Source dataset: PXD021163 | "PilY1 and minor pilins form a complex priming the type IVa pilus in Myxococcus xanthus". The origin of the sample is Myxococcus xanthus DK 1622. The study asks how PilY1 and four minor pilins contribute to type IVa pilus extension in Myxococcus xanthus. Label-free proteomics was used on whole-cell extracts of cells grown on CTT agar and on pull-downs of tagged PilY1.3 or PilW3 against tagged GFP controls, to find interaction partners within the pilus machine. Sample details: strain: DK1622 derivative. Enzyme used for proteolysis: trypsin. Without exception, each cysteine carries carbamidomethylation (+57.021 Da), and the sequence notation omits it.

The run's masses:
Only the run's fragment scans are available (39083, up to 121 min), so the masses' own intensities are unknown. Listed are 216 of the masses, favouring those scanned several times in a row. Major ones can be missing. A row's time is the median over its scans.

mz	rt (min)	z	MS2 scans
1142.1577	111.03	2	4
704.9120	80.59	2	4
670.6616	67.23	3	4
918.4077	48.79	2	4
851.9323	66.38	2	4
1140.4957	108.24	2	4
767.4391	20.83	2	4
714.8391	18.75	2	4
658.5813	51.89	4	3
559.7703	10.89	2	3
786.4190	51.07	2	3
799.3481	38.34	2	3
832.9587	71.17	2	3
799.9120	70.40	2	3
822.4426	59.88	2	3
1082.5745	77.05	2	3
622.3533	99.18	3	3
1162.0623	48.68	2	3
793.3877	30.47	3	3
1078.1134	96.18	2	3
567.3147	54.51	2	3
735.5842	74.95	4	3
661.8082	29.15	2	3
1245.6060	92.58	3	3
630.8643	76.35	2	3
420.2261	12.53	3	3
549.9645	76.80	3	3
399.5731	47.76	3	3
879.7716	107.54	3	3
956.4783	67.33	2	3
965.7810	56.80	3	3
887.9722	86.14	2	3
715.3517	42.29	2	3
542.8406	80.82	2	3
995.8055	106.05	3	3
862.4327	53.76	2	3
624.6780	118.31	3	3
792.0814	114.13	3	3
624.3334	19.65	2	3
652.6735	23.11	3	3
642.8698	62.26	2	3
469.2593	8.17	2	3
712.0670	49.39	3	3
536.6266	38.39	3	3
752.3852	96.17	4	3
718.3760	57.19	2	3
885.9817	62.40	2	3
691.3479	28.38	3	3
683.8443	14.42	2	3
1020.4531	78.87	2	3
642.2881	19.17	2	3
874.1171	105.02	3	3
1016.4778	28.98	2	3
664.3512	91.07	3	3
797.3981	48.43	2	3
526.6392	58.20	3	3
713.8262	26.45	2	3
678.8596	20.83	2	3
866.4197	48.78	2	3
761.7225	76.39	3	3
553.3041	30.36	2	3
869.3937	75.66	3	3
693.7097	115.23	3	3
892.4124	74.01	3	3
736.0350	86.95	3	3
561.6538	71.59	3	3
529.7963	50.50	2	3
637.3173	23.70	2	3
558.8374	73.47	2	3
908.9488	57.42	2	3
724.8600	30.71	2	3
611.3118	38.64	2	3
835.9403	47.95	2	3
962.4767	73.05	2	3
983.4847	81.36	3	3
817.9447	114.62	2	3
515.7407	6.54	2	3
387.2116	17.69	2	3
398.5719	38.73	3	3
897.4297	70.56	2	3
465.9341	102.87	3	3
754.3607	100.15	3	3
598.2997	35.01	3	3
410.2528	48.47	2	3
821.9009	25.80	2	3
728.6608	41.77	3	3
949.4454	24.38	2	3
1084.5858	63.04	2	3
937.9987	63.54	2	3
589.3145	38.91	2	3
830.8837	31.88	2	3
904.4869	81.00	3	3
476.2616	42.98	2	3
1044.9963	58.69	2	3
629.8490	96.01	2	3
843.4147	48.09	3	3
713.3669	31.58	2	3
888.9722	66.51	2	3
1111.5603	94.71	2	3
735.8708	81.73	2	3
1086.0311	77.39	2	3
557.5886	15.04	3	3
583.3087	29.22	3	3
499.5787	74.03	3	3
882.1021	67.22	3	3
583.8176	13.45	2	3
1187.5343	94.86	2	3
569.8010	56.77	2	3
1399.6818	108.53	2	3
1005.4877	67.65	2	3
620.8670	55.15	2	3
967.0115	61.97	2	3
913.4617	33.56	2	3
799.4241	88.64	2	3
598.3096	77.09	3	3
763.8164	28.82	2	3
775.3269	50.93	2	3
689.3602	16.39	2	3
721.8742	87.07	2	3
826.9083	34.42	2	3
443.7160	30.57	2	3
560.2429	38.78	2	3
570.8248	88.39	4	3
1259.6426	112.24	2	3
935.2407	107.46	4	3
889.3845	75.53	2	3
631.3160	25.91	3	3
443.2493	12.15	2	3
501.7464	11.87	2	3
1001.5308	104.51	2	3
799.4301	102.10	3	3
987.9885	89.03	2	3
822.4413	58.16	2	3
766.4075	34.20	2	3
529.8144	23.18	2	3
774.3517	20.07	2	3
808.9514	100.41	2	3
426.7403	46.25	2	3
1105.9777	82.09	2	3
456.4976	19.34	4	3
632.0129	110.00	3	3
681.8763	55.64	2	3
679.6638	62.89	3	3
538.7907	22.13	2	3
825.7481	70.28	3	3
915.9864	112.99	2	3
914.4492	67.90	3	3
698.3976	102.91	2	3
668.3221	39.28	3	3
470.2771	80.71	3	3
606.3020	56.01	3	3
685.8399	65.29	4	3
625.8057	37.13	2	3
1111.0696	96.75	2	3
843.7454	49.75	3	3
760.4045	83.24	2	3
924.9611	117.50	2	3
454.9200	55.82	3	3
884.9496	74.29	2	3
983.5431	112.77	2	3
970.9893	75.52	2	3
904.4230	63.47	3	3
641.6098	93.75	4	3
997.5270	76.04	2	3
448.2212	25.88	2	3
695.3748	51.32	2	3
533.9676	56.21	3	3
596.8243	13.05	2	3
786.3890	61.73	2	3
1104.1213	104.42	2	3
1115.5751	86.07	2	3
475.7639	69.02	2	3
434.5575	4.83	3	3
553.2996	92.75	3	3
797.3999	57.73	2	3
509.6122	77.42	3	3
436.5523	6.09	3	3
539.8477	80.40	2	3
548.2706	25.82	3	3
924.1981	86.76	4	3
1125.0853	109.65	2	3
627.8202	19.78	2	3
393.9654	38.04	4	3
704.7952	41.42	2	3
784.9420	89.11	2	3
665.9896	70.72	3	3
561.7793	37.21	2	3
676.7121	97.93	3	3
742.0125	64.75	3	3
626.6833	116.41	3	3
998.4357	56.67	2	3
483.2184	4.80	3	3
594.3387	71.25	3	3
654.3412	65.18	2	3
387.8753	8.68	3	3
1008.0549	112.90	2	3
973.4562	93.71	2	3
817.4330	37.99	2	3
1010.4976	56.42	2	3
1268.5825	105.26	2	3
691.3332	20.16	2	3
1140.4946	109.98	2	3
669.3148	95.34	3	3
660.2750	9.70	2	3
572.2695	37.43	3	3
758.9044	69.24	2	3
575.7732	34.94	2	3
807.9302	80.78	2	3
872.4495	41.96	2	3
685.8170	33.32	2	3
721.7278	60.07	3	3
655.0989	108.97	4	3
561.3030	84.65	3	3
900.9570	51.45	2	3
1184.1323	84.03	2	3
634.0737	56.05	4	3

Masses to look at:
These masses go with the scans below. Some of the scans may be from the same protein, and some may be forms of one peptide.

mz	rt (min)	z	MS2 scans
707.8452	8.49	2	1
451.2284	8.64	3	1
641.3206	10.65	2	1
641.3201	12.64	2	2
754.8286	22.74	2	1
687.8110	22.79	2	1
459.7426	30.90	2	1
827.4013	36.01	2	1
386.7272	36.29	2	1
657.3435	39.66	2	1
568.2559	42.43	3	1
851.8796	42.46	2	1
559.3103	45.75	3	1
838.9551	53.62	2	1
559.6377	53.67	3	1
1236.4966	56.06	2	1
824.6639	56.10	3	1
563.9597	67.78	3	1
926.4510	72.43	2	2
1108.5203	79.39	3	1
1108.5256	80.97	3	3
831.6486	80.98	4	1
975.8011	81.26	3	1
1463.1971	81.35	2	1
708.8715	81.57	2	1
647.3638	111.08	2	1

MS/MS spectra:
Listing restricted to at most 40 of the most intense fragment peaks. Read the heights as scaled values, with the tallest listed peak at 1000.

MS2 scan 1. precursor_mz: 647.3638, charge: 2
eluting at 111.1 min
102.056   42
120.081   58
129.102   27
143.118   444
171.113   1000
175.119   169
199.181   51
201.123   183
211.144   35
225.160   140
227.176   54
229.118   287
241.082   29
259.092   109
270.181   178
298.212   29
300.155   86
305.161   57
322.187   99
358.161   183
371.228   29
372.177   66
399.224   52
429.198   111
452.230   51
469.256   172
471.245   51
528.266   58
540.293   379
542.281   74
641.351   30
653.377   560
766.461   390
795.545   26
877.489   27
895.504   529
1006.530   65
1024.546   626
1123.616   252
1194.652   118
Annotated peaks: {"175.12": "y(1) +R", "322.19": "y(2) +F", "469.26": "y(3) +F", "540.29": "y(4) +A", "653.38": "y(5) +I", "766.46": "y(6) +I", "895.50": "y(7) +E", "1024.55": "y(8) +E", "1123.62": "y(9) +V", "1194.65": "y(10) +A", "171.11": "b(2) +VA", "270.18": "b(3) +V", "399.22": "b(4) +E", "528.27": "b(5) +E", "641.35": "b(6) +I", "305.16": "y(2)-NH3", "452.23": "y(3)-NH3", "877.49": "y(7)-H2O", "1006.53": "y(8)-H2O", "143.12": "a(2)", "371.23": "a(4)", "199.18": "internal II-CO", "201.12": "internal VE-CO", "227.18": "internal II", "229.12": "internal VE", "241.08": "internal EE-H2O", "259.09": "internal EE", "298.21": "internal IIA", "300.16": "internal AVE", "358.16": "internal VEE", "372.18": "internal EEI", "429.20": "internal AVEE", "471.25": "internal VEEI", "102.06": "imm. E", "120.08": "imm. F"}
Candidate: VAVEEIIAFFR - secure

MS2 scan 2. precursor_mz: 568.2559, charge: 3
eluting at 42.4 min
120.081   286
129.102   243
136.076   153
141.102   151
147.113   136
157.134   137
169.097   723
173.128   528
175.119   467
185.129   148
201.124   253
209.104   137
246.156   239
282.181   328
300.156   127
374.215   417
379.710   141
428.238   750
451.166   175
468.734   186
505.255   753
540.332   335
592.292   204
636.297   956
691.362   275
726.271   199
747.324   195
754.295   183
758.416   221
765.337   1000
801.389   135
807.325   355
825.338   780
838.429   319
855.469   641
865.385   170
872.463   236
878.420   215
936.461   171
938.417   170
Annotated peaks: {"175.12": "y(1) +R", "246.16": "y(2) +A", "374.22": "y(3) +Q", "505.26": "y(4) +M", "636.30": "y(5) +M", "765.34": "y(6) +E", "878.42": "y(7) +I", "754.30": "b(7)", "825.34": "b(8) +A", "938.42": "b(9) +I", "747.32": "y(6)-H2O", "807.33": "b(8)-H2O", "129.10": "a(2)", "157.13": "internal AI-CO", "185.13": "internal AI"}
Candidate: VGN[Deamidated]HDETAIEMMQAR - probable

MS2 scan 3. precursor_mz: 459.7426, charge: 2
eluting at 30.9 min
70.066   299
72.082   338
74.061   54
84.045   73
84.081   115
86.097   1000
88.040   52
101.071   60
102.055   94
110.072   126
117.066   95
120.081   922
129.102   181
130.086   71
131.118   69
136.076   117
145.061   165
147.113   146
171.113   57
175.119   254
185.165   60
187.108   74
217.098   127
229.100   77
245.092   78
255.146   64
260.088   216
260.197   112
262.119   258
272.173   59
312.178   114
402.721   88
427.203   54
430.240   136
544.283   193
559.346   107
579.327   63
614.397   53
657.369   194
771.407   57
Annotated peaks: {"175.12": "y(1) +R", "272.17": "y(2) +P", "430.24": "y(4) +AS", "544.28": "y(5) +N", "657.37": "y(6) +L", "771.41": "y(7) +N", "262.12": "b(2) +FN", "255.15": "y(2)-NH3", "245.09": "b(2)-NH3", "70.07": "imm. P", "86.10": "imm. L/I", "120.08": "imm. F"}
Candidate: FNLNASPR - secure

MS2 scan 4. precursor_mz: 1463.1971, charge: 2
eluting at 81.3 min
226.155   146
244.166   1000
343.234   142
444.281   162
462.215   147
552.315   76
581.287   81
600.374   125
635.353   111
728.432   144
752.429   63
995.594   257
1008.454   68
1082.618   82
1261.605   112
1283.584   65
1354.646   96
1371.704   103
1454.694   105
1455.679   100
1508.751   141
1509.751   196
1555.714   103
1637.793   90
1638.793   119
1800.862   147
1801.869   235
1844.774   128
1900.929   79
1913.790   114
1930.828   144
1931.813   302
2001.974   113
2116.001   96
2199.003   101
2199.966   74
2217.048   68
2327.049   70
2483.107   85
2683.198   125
Annotated peaks: {"244.17": "y(2) +PK", "343.23": "y(3) +V", "444.28": "y(4) +T", "600.37": "y(6) +GV", "728.43": "y(8) +GA", "995.59": "y(11) +PGL", "1082.62": "y(12) +S", "1371.70": "y(14) +CE", "1508.75": "y(15) +H", "1637.79": "y(16) +E", "1800.86": "y(17) +Y", "462.22": "b(4)", "1930.83": "b(16)", "226.16": "y(2)-H2O", "1008.45": "b(9)-H2O", "1913.79": "b(16)-NH3", "1283.58": "b(24)-NH3++", "1454.69": "parent-NH3++", "1509.75": "y(15) M+1", "1638.79": "y(16) M+1", "1801.87": "y(17) M+1"}
Candidate: FAWGFTTNTVYEHCESPGLGAGVTVPK - probable

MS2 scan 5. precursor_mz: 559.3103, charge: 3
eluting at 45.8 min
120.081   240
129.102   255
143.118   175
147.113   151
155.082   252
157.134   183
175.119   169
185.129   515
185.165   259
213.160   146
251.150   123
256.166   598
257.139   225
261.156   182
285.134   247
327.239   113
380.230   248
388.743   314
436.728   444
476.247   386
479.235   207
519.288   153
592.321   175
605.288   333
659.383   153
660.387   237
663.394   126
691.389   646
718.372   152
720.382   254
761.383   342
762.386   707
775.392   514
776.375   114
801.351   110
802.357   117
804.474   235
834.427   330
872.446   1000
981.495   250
Annotated peaks: {"147.11": "y(1) +K", "261.16": "y(3) +GG", "476.25": "y(5) +SQ", "605.29": "y(6) +E", "718.37": "y(7) +L", "775.39": "y(8) +G", "872.45": "y(9) +P", "436.73": "y(9)++", "213.16": "b(2) +VL", "691.39": "b(6)", "804.47": "b(7) +L", "129.10": "y(1)-H2O", "185.17": "a(2)", "663.39": "a(6)", "155.08": "internal PG", "251.15": "internal LH", "479.24": "internal LHNN"}
Candidate: VLLHNNLPGLESQGGK - secure

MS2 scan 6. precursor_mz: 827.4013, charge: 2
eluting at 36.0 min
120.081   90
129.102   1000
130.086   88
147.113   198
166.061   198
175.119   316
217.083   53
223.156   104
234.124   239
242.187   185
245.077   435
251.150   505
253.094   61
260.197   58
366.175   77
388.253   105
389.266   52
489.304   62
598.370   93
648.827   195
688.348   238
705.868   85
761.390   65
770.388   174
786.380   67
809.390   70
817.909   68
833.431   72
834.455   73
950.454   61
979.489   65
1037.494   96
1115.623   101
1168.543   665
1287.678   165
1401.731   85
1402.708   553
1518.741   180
Annotated peaks: {"147.11": "y(1) +K", "260.20": "y(2) +L", "388.25": "y(4) +GA", "489.30": "y(5) +T", "833.43": "y(9)", "1168.54": "y(12) +GDY", "648.83": "y(13)++ +K", "245.08": "b(2) +DE", "129.10": "y(1)-H2O", "130.09": "y(1)-NH3", "242.19": "y(2)-H2O", "979.49": "y(10)-NH3", "761.39": "y(15)-NH3++", "217.08": "a(2)"}
Candidate: DELKGDYSDAATGALK - secure

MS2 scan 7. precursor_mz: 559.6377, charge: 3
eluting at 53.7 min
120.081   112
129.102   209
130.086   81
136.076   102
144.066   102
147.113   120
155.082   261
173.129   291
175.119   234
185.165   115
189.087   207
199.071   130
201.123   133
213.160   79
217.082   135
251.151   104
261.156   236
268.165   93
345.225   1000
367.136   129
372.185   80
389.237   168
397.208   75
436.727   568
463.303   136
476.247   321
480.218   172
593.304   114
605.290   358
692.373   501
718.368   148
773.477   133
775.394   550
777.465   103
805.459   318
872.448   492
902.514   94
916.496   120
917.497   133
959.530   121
Against scan 5, the neutral mass is about 0.98 Da heavier. The peaks in common include scan 5's y(1), y(3), y(5), y(6), y(7), y(8), y(9) and y(9)++. Shifted by that mass: that scan's b(6) to 692.37, b(7) to 805.46.
Annotated peaks: {"147.11": "y(1) +K", "261.16": "y(3) +GG", "476.25": "y(5) +SQ", "605.29": "y(6) +E", "718.37": "y(7) +L", "775.39": "y(8) +G", "872.45": "y(9) +P", "436.73": "y(9)++", "213.16": "b(2) +VL", "463.30": "b(4) +LH", "692.37": "b(6) +NN[Deamidated]", "805.46": "b(7) +L", "902.51": "b(8) +P", "959.53": "b(9) +G", "129.10": "y(1)-H2O", "130.09": "y(1)-NH3", "372.19": "y(4)-NH3", "185.17": "a(2)", "777.47": "a(7)", "155.08": "internal PG", "189.09": "internal ES-CO", "199.07": "internal ES-H2O", "217.08": "internal ES", "251.15": "internal LH", "268.17": "internal LPG", "367.14": "internal HNN[Deamidated]", "397.21": "internal PGLE", "480.22": "internal LHNN[Deamidated]"}
Candidate: VLLHNN[Deamidated]LPGLESQGGK - favoured / VLLHN[Deamidated]NLPGLESQGGK - outside chance

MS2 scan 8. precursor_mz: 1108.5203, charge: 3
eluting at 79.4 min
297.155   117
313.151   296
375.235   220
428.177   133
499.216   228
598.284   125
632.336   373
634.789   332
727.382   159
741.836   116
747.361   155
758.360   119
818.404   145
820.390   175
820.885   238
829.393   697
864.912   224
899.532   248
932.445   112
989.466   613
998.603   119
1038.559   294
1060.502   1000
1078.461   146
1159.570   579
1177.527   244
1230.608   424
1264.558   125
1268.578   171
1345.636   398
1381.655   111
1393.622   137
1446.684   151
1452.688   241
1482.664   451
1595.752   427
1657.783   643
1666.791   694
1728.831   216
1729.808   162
Annotated peaks: {"375.24": "y(3) +VTR", "632.34": "y(6) +AAD", "747.36": "y(7) +D", "818.40": "y(8) +A", "932.45": "y(9) +N", "989.47": "y(10) +G", "1060.50": "y(11) +A", "1159.57": "y(12) +V", "1230.61": "y(13) +A", "1345.64": "y(14) +N[Deamidated]", "1446.68": "y(15) +T", "1657.78": "y(17) +PN", "829.39": "y(17)++", "1728.83": "y(18) +A", "864.91": "y(18)++", "1078.46": "b(9)", "1177.53": "b(10) +V", "1264.56": "b(11) +S", "1482.66": "b(13) +FA", "741.84": "b(13)++", "1595.75": "b(14) +I", "1666.79": "b(15) +A", "820.39": "y(17)-H2O++", "820.89": "y(17)-NH3++", "1393.62": "b(12)-H2O", "297.16": "internal PAQ", "313.15": "internal PNT", "428.18": "internal PNTN[Deamidated]", "499.22": "internal PNTN[Deamidated]A", "598.28": "internal PNTN[Deamidated]AV"}
Candidate: DVPAQEWDHVSFAIAPNTN[Deamidated]AVAGNADAADVTR - secure

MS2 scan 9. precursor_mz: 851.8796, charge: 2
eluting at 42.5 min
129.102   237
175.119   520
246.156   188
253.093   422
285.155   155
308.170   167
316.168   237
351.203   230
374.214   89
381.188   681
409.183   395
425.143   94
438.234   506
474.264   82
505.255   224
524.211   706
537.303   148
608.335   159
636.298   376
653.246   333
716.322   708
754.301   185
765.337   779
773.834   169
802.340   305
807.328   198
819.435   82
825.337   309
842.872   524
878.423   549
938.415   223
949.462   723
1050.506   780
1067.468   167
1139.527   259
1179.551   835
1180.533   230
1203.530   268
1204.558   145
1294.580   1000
The same neutral mass as scan 2, in a different charge state and at about the same time. Shared peaks include scan 2's b(9), y(1), y(2), y(3), y(4), y(5), y(6) and y(7).
Annotated peaks: {"175.12": "y(1) +R", "246.16": "y(2) +A", "374.21": "y(3) +Q", "505.26": "y(4) +M", "636.30": "y(5) +M", "765.34": "y(6) +E", "878.42": "y(7) +I", "949.46": "y(8) +A", "1050.51": "y(9) +T", "1179.55": "y(10) +E", "1294.58": "y(11) +D", "716.32": "y(12)++ +H", "773.83": "y(13)++ +N[Deamidated]", "802.34": "y(14)++ +G", "409.18": "b(4)", "524.21": "b(5) +D", "754.30": "b(7) +ET", "825.34": "b(8) +A", "938.42": "b(9) +I", "1067.47": "b(10) +E", "807.33": "b(8)-H2O", "129.10": "a(2)", "381.19": "a(4)", "842.87": "parent-H2O++", "253.09": "internal N[Deamidated]H", "425.14": "internal GN[Deamidated]HD"}
Candidate: VGN[Deamidated]HDETAIEMMQAR - secure

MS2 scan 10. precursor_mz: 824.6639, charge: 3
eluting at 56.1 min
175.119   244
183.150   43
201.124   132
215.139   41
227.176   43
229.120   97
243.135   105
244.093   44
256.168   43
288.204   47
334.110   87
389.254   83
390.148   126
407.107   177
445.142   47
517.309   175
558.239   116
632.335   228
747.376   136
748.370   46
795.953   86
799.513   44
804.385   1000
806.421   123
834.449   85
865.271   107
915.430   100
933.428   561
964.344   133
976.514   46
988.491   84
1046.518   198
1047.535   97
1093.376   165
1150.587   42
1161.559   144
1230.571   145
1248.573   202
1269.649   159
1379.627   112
Annotated peaks: {"175.12": "y(1) +R", "288.20": "y(2) +L", "389.25": "y(3) +T", "517.31": "y(4) +Q", "632.34": "y(5) +D", "747.38": "y(6) +D", "804.39": "y(7) +G", "933.43": "y(8) +E", "1046.52": "y(9) +L", "1161.56": "y(10) +D", "1248.57": "y(11) +S", "1379.63": "y(12) +M", "407.11": "b(3) +MDC", "865.27": "b(7)", "964.34": "b(8) +V", "1093.38": "b(9) +E", "915.43": "y(8)-H2O", "1230.57": "y(11)-H2O", "201.12": "internal VE-CO", "215.14": "internal TL", "229.12": "internal VE", "243.14": "internal LE", "244.09": "internal DQ", "334.11": "internal MSD", "558.24": "internal PSCNV"}
Candidate: MDCPSCNVEMSDLEGDDQTLR - secure

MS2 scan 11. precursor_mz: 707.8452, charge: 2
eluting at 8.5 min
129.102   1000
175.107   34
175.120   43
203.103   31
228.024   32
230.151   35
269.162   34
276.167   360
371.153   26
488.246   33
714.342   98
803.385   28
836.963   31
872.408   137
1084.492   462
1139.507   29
Annotated peaks: {"175.12": "y(1) +R", "276.17": "y(2) +T", "488.25": "y(4) +PD", "714.34": "y(6) +PE", "872.41": "y(8) +AS", "1084.49": "y(10) +PD", "203.10": "b(2) +TT", "1139.51": "b(11)", "175.11": "a(2)", "230.15": "internal TK"}
Candidate: TTKPDASPEPDTR - secure

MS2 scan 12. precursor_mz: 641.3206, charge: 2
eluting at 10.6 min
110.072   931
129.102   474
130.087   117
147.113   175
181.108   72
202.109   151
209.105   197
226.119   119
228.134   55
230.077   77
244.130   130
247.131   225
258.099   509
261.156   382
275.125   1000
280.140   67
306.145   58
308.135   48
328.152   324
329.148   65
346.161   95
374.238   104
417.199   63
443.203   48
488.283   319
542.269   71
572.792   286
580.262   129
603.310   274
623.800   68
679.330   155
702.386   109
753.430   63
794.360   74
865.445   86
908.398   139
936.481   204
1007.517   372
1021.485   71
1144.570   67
Annotated peaks: {"147.11": "y(1) +K", "261.16": "y(2) +N", "374.24": "y(3) +I", "865.45": "y(7)", "417.20": "b(3) +MER", "908.40": "b(7)", "1021.49": "b(8) +I", "129.10": "y(1)-H2O", "130.09": "y(1)-NH3", "244.13": "y(2)-NH3"}
Candidate: MERTSM[Oxidation]RINK - favoured / M[Oxidation]ERTSMRINK - outside chance

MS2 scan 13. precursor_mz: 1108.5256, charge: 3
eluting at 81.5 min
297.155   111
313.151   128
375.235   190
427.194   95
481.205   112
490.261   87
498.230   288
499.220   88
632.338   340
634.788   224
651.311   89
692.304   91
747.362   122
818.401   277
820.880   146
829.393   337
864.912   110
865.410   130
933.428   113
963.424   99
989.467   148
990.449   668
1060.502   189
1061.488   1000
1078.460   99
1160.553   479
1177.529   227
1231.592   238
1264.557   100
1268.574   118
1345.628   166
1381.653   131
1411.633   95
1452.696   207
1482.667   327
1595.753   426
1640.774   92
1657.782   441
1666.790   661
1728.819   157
Same precursor as scan 8, but 2 min later. A modification may sit on another residue here, which would move the fragments between the two sites. Shared peaks include that scan's y(6), y(7), y(8), y(14), y(17), y(17)++, y(18) and y(18)++.
Annotated peaks: {"375.24": "y(3) +VTR", "490.26": "y(4) +D", "632.34": "y(6) +AA", "747.36": "y(7) +D", "818.40": "y(8) +A", "933.43": "y(9) +N[Deamidated]", "990.45": "y(10) +G", "1061.49": "y(11) +A", "1160.55": "y(12) +V", "1231.59": "y(13) +A", "1345.63": "y(14) +N", "1657.78": "y(17) +PNT", "829.39": "y(17)++", "1728.82": "y(18) +A", "864.91": "y(18)++", "1078.46": "b(9)", "1177.53": "b(10) +V", "1264.56": "b(11) +S", "1411.63": "b(12) +F", "1482.67": "b(13) +A", "1595.75": "b(14) +I", "1666.79": "b(15) +A", "820.88": "y(17)-NH3++", "297.16": "internal PAQ", "313.15": "internal PNT", "427.19": "internal PNTN", "498.23": "internal PNTNA", "865.41": "y(18)++ M+1"}
Candidate: DVPAQEWDHVSFAIAPNTNAVAGN[Deamidated]ADAADVTR - secure

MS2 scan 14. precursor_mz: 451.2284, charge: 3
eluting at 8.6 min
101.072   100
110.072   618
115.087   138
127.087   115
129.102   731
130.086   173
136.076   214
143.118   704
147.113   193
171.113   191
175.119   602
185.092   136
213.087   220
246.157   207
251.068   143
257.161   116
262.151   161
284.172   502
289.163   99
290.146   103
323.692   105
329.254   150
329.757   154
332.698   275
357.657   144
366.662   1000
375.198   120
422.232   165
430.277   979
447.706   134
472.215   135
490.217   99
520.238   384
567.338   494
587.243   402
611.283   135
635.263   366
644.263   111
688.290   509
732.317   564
Annotated peaks: {"175.12": "y(1) +R", "430.28": "y(4) +GVV", "567.34": "y(5) +H", "284.17": "y(5)++", "332.70": "y(6)++ +P", "472.22": "b(4)", "587.24": "b(5) +D", "688.29": "b(6) +T", "490.22": "b(9)++ +PHG", "257.16": "y(2)-NH3", "110.07": "imm. H"}
Candidate: AERN[Deamidated]DTPHGVVR - probable

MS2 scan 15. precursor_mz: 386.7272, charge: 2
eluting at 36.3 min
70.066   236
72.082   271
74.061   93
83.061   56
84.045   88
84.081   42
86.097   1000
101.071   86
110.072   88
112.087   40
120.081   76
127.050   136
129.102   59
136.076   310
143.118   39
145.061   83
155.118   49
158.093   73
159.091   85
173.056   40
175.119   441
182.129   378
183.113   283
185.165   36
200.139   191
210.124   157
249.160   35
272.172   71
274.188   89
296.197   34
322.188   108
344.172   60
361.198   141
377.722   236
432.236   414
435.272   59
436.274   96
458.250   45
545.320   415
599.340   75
Annotated peaks: -
Candidate: no reliable match

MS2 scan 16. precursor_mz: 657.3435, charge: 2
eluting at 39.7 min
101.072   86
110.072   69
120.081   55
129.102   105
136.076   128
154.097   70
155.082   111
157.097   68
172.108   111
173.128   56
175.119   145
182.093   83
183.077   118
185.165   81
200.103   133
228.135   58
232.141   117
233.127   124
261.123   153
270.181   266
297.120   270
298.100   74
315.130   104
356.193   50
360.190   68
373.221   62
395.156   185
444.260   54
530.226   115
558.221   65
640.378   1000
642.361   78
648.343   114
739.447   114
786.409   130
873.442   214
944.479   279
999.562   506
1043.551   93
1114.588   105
Annotated peaks: {"175.12": "y(1) +R", "373.22": "y(3) +PT", "444.26": "y(4) +A", "640.38": "y(6) +PV", "739.45": "y(7) +V", "999.56": "y(9) +PY", "1114.59": "y(10) +D", "200.10": "b(2) +QA", "315.13": "b(3) +D", "356.19": "y(3)-NH3", "182.09": "b(2)-H2O", "183.08": "b(2)-NH3", "297.12": "b(3)-H2O", "298.10": "b(3)-NH3", "395.16": "b(4)-NH3", "558.22": "b(5)-NH3", "101.07": "a(1)", "172.11": "a(2)", "648.34": "parent-H2O++", "233.13": "internal PY-CO", "261.12": "internal PY", "360.19": "internal PYV", "136.08": "imm. Y"}
Candidate: QADPYVPVAPTR - secure

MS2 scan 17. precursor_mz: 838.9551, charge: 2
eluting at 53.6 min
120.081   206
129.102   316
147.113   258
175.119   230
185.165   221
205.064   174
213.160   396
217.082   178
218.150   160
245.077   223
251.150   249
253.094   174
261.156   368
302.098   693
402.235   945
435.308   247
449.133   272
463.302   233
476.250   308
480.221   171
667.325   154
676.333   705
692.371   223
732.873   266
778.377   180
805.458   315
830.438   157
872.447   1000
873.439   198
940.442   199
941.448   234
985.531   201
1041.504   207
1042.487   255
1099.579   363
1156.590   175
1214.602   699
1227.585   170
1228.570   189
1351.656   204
Against scan 5, this peptide measures about 0.99 Da heavier. The peaks in common include scan 5's b(2), y(1), y(3), y(5) and y(9). Shifted by that mass: scan 5's b(6) to 692.37, b(7) to 805.46.
Annotated peaks: {"147.11": "y(1) +K", "261.16": "y(3) +GG", "476.25": "y(5) +SQ", "872.45": "y(9)", "985.53": "y(10) +L", "1099.58": "y(11) +N", "1214.60": "y(12) +N[Deamidated]", "1351.66": "y(13) +H", "676.33": "y(13)++", "732.87": "y(14)++ +L", "213.16": "b(2) +VL", "463.30": "b(4) +LH", "692.37": "b(6) +N[Deamidated]N", "805.46": "b(7) +L", "129.10": "y(1)-H2O", "667.33": "y(13)-H2O++", "185.17": "a(2)", "435.31": "a(4)", "830.44": "parent-NH3++", "217.08": "internal ES", "251.15": "internal LH", "253.09": "internal HN[Deamidated]", "480.22": "internal LHN[Deamidated]N"}
Candidate: VLLHN[Deamidated]NLPGLESQGGK - probable / VLLHNN[Deamidated]LPGLESQGGK - outside chance

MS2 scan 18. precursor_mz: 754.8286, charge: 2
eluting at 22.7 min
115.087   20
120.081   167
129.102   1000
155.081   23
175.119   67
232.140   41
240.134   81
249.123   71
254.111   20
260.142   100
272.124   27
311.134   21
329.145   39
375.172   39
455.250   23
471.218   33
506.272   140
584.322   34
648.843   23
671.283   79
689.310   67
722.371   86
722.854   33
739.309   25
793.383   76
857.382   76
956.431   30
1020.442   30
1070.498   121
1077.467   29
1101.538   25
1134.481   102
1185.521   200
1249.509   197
Annotated peaks: {"175.12": "y(1) +R", "232.14": "y(2) +G", "671.28": "y(5) +YM[Oxidation]E", "857.38": "y(7) +SV", "1020.44": "y(8) +Y", "1077.47": "y(9) +G", "1134.48": "y(10) +G", "1249.51": "y(11) +D", "689.31": "y(12)++ +K", "260.14": "b(2) +MK", "375.17": "b(3) +D", "739.31": "b(7)", "793.38": "y(7)-CH4SO", "1185.52": "y(11)-CH4SO"}
Candidate: MKDGGYSVYM[Oxidation]EGR - secure

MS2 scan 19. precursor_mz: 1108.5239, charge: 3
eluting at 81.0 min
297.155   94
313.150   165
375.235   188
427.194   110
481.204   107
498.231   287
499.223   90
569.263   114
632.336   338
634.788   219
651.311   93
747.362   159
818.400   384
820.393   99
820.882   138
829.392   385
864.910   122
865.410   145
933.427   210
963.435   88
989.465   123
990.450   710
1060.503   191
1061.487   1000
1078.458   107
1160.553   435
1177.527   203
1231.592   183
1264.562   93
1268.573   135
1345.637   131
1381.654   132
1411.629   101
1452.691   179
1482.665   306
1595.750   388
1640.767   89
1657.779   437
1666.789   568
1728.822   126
Same precursor as scan 13. The peaks in common include scan 13's y(11), y(12), y(13), y(14), y(17), y(17)++, y(18) and y(18)++.
Annotated peaks: {"375.24": "y(3) +VTR", "632.34": "y(6) +AAD", "747.36": "y(7) +D", "818.40": "y(8) +A", "933.43": "y(9) +N[Deamidated]", "990.45": "y(10) +G", "1061.49": "y(11) +A", "1160.55": "y(12) +V", "1231.59": "y(13) +A", "1345.64": "y(14) +N", "1657.78": "y(17) +PNT", "829.39": "y(17)++", "1728.82": "y(18) +A", "864.91": "y(18)++", "1078.46": "b(9)", "1177.53": "b(10) +V", "1264.56": "b(11) +S", "1411.63": "b(12) +F", "1482.67": "b(13) +A", "1595.75": "b(14) +I", "1666.79": "b(15) +A", "820.39": "y(17)-H2O++", "820.88": "y(17)-NH3++", "297.16": "internal PAQ", "313.15": "internal PNT", "427.19": "internal PNTN", "498.23": "internal PNTNA", "865.41": "y(18)++ M+1"}
Candidate: DVPAQEWDHVSFAIAPNTNAVAGN[Deamidated]ADAADVTR - secure

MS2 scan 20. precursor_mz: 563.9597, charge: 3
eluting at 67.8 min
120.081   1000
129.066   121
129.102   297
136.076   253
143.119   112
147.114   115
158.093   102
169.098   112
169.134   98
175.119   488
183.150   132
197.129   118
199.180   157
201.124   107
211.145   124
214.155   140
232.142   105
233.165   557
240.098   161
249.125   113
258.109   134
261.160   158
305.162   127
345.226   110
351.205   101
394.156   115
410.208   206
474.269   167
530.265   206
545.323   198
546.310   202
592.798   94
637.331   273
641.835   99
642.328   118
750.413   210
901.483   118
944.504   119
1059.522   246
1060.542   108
Annotated peaks: {"175.12": "y(1) +R", "232.14": "y(2) +G", "345.23": "y(3) +I", "474.27": "y(4) +E", "637.33": "y(5) +Y", "750.41": "y(6) +L", "944.50": "y(8) +GH", "1059.52": "y(9) +D", "530.27": "y(9)++", "261.16": "b(2) +LF", "158.09": "y(1)-NH3", "641.84": "y(11)-H2O++", "642.33": "y(11)-NH3++", "233.17": "a(2)", "240.10": "internal EQ-H2O", "258.11": "internal EQ", "120.08": "imm. F", "136.08": "imm. Y"}
Candidate: LFEQLDGHLYEIGR - secure

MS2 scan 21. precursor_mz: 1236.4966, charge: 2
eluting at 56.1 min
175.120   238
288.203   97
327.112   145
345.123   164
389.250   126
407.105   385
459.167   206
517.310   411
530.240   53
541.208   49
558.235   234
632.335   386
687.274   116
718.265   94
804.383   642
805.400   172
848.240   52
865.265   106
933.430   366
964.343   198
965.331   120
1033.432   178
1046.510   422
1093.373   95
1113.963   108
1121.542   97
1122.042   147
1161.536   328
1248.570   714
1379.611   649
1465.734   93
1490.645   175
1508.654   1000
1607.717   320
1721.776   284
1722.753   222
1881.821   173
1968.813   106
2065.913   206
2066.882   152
Same neutral mass as scan 10, at another charge and at about the same time. Recurring here: that scan's y(4), y(5), y(7), y(8), y(9), y(10), y(11) and y(12).
Annotated peaks: {"175.12": "y(1) +R", "288.20": "y(2) +L", "389.25": "y(3) +T", "517.31": "y(4) +Q", "632.34": "y(5) +D", "804.38": "y(7) +GD", "933.43": "y(8) +E", "1046.51": "y(9) +L", "1161.54": "y(10) +D", "1248.57": "y(11) +S", "1379.61": "y(12) +M", "1508.65": "y(13) +E", "1607.72": "y(14) +V", "1721.78": "y(15) +N", "1968.81": "y(17) +SC", "1033.43": "y(18)++ +P", "407.11": "b(3) +MDC", "865.27": "b(7)", "964.34": "b(8) +V", "1093.37": "b(9) +E", "1490.65": "y(13)-H2O", "848.24": "b(7)-NH3", "327.11": "internal CPS-H2O", "345.12": "internal CPS", "459.17": "internal PSCN", "558.24": "internal PSCNV", "687.27": "internal PSCNVE"}
Candidate: MDCPSCNVEMSDLEGDDQTLR - secure

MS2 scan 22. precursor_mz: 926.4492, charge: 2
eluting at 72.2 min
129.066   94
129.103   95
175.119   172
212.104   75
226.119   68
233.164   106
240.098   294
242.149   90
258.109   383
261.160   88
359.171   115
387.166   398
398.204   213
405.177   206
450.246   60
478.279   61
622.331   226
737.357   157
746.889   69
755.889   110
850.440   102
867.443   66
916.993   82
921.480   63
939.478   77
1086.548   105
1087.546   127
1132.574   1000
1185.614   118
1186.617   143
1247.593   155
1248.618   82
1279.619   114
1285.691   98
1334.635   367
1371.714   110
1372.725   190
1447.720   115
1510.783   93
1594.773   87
Annotated peaks: {"175.12": "y(1) +R", "450.25": "y(3) +FQ", "622.33": "y(5) +AT", "737.36": "y(6) +D", "850.44": "y(7) +L", "921.48": "y(8) +A", "1132.57": "y(10) +PN", "1247.59": "y(11) +D", "1334.64": "y(12) +S", "1447.72": "y(13) +L", "1594.77": "y(14) +F", "258.11": "b(2) +EQ", "405.18": "b(3) +F", "240.10": "b(2)-H2O", "387.17": "b(3)-H2O", "212.10": "internal PN", "233.16": "internal FL-CO", "261.16": "internal FL"}
Candidate: EQFLSDPNALDATFQR - secure

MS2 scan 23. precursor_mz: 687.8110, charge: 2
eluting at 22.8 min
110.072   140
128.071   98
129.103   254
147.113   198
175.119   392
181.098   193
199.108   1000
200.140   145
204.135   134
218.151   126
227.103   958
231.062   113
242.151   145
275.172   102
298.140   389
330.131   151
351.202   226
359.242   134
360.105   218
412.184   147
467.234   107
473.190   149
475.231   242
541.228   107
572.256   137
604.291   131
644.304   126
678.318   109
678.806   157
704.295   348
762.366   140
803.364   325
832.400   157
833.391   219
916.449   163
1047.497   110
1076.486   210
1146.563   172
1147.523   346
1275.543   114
Annotated peaks: {"175.12": "y(1) +R", "475.23": "y(4) +QGD", "704.30": "y(6) +ND", "803.36": "y(7) +V", "916.45": "y(8) +L", "1275.54": "y(11) +N[Deamidated]DE", "330.13": "b(3) +VN[Deamidated]D", "572.26": "b(5) +EL", "678.81": "parent-H2O++", "360.11": "internal N[Deamidated]DE", "473.19": "internal N[Deamidated]DEL"}
Candidate: VN[Deamidated]DELVNDQGDR - secure

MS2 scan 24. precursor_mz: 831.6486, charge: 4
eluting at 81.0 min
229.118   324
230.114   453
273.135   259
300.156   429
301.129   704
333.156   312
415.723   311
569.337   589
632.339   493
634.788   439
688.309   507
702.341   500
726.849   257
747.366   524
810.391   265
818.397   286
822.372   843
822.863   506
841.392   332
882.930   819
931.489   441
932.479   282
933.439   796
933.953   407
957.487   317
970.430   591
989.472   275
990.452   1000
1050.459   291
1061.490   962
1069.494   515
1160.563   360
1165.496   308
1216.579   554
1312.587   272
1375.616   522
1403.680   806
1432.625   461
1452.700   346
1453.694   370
The same neutral mass as scan 13, in a different charge state. Recurring here: scan 13's y(6), y(7), y(8), y(9), y(10), y(11) and y(12).
Annotated peaks: {"632.34": "y(6)", "747.37": "y(7) +D", "818.40": "y(8) +A", "933.44": "y(9) +N[Deamidated]", "990.45": "y(10) +G", "1061.49": "y(11) +A", "1160.56": "y(12) +V"}
Candidate: DVPAQEWDHVSFAIAPNTNAVAGN[Deamidated]ADAADVTR - uncertain

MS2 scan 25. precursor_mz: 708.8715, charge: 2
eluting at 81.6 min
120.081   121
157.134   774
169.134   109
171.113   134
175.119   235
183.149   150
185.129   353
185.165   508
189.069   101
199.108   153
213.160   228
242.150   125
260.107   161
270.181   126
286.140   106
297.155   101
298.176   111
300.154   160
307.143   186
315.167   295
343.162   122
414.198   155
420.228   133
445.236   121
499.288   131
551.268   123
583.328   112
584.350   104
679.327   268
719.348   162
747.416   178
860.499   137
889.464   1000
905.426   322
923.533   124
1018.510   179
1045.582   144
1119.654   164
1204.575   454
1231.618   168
Annotated peaks: {"175.12": "y(1) +R", "719.35": "y(5)", "905.43": "y(6) +W", "1018.51": "y(7) +L", "1204.58": "y(9) +GE", "213.16": "b(2) +VL", "270.18": "b(3) +G", "185.17": "a(2)", "300.15": "internal LGE"}
Candidate: VLGELWQTWER - probable

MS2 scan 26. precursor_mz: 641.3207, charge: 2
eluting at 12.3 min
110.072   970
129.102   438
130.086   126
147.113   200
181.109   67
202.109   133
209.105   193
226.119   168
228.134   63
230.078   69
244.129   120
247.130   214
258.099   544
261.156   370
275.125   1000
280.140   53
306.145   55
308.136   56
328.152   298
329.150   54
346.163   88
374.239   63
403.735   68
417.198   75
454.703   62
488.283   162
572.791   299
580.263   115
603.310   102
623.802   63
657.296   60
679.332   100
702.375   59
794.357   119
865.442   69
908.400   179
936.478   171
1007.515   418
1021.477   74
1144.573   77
Annotated peaks: {"147.11": "y(1) +K", "261.16": "y(2) +N", "374.24": "y(3) +I", "865.44": "y(7)", "417.20": "b(3) +MER", "908.40": "b(7)", "454.70": "b(7)++", "1021.48": "b(8) +I", "129.10": "y(1)-H2O", "130.09": "y(1)-NH3", "244.13": "y(2)-NH3"}
Candidate: MERTSM[Oxidation]RINK - probable

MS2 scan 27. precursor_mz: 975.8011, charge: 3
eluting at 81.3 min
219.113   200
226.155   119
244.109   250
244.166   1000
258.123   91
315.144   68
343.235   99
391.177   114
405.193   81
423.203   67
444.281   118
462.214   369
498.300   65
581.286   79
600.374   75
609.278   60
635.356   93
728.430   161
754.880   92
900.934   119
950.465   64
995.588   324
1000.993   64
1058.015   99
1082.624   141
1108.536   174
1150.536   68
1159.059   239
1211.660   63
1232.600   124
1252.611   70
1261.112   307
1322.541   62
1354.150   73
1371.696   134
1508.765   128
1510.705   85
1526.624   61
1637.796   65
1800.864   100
Same neutral mass as scan 4, at another charge and at about the same time. Recurring here: that scan's y(6), y(8), y(11), y(12), y(14), y(15), y(16) and y(17).
Annotated peaks: {"244.17": "y(2) +PK", "343.24": "y(3) +V", "444.28": "y(4) +T", "600.37": "y(6) +GV", "728.43": "y(8) +GA", "995.59": "y(11) +PGL", "498.30": "y(11)++", "1082.62": "y(12) +S", "1211.66": "y(13) +E", "1371.70": "y(14) +C", "1508.77": "y(15) +H", "754.88": "y(15)++", "1637.80": "y(16) +E", "1800.86": "y(17) +Y", "900.93": "y(17)++", "950.47": "y(18)++ +V", "1000.99": "y(19)++ +T", "1058.02": "y(20)++ +N", "1108.54": "y(21)++ +T", "1159.06": "y(22)++ +T", "1232.60": "y(23)++ +F", "1261.11": "y(24)++ +G", "1354.15": "y(25)++ +W", "219.11": "b(2) +FA", "405.19": "b(3) +W", "462.21": "b(4) +G", "609.28": "b(5) +F", "226.16": "y(2)-H2O", "1150.54": "y(22)-NH3++", "581.29": "a(5)", "244.11": "internal WG", "258.12": "internal AW", "315.14": "internal AWG", "391.18": "internal WGF"}
Candidate: FAWGFTTNTVYEHCESPGLGAGVTVPK - secure

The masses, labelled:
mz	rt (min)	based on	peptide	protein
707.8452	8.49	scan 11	TTKPDASPEPDTR	M3 family oligoendopeptidase (Q1D6F0)
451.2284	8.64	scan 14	AERN[Deamidated]DTPHGVVR	Phosphate-selective porin O and P (Q1DEU2)
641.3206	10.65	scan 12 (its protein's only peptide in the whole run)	MERTSM[Oxidation]RINK (site uncertain)	SHOCT domain-containing protein (A0AAE6KWH0) (rests on one peptide)
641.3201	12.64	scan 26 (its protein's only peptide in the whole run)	MERTSM[Oxidation]RINK	SHOCT domain-containing protein (A0AAE6KWH0) (rests on one peptide)
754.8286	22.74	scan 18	MKDGGYSVYM[Oxidation]EGR	Lipoprotein (Q1CVX7)
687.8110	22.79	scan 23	VN[Deamidated]DELVNDQGDR	Phosphate-selective porin O and P (Q1DEU2)
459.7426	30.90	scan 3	FNLNASPR	Phosphate-selective porin O and P (Q1DEU2)
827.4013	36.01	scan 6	DELKGDYSDAATGALK	M3 family oligoendopeptidase (Q1D6F0)
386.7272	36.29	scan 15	unlabelled	-
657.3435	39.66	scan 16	QADPYVPVAPTR	M3 family oligoendopeptidase (Q1D6F0)
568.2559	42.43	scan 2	VGN[Deamidated]HDETAIEMMQAR	Lipoprotein (Q1CVX7)
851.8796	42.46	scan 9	VGN[Deamidated]HDETAIEMMQAR	Lipoprotein (Q1CVX7)
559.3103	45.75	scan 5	VLLHNNLPGLESQGGK	Transcription factor zinc-finger domain-containing protein (Q1D2Q6)
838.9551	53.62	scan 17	VLLHN[Deamidated]NLPGLESQGGK (site uncertain)	Transcription factor zinc-finger domain-containing protein (Q1D2Q6)
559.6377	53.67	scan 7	VLLHNN[Deamidated]LPGLESQGGK (site uncertain)	Transcription factor zinc-finger domain-containing protein (Q1D2Q6)
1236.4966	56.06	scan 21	MDCPSCNVEMSDLEGDDQTLR	Transcription factor zinc-finger domain-containing protein (Q1D2Q6)
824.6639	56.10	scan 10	MDCPSCNVEMSDLEGDDQTLR	Transcription factor zinc-finger domain-containing protein (Q1D2Q6)
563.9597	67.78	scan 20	LFEQLDGHLYEIGR	M3 family oligoendopeptidase (Q1D6F0)
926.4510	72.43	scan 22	EQFLSDPNALDATFQR	M3 family oligoendopeptidase (Q1D6F0)
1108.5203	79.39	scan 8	DVPAQEWDHVSFAIAPNTN[Deamidated]AVAGNADAADVTR	Lipoprotein (Q1CVX7)
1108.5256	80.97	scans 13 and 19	DVPAQEWDHVSFAIAPNTNAVAGN[Deamidated]ADAADVTR	Lipoprotein (Q1CVX7)
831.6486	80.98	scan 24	DVPAQEWDHVSFAIAPNTNAVAGN[Deamidated]ADAADVTR (uncertain)	Lipoprotein (Q1CVX7), if the peptide is right
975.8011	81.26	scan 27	FAWGFTTNTVYEHCESPGLGAGVTVPK	Lipoprotein (Q1CVX7)
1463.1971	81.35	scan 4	FAWGFTTNTVYEHCESPGLGAGVTVPK	Lipoprotein (Q1CVX7)
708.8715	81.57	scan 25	VLGELWQTWER	M3 family oligoendopeptidase (Q1D6F0)
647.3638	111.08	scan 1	VAVEEIIAFFR	Transcription factor zinc-finger domain-containing protein (Q1D2Q6)

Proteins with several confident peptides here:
- Scans 1, 5, 7, 10, 17 and 21: 3 peptides of Transcription factor zinc-finger domain-containing protein (MXAN_4910, Q1D2Q6). These scans cover residues 1-21, 39-54 and 108-118 of its 129 residues.
- Scans 2, 4, 8, 9, 13, 18, 19 and 27: 4 peptides of Lipoprotein (MXAN_7333, Q1CVX7). These scans cover residues 74-88, 105-149 and 159-185 of its 286 residues. Scan 24 may belong here too.
- Scans 3, 14 and 23: 3 peptides of Phosphate-selective porin O and P (MXAN_0562, Q1DEU2). These scans cover residues 108-119, 266-277 and 300-307 of its 457 residues.
- Scans 6, 11, 16, 20, 22 and 25: 6 peptides of M3 family oligoendopeptidase (MXAN_3583, Q1D6F0). These scans cover residues 126-141, 145-158, 289-304, 355-367, 380-391 and 595-605 of its 736 residues.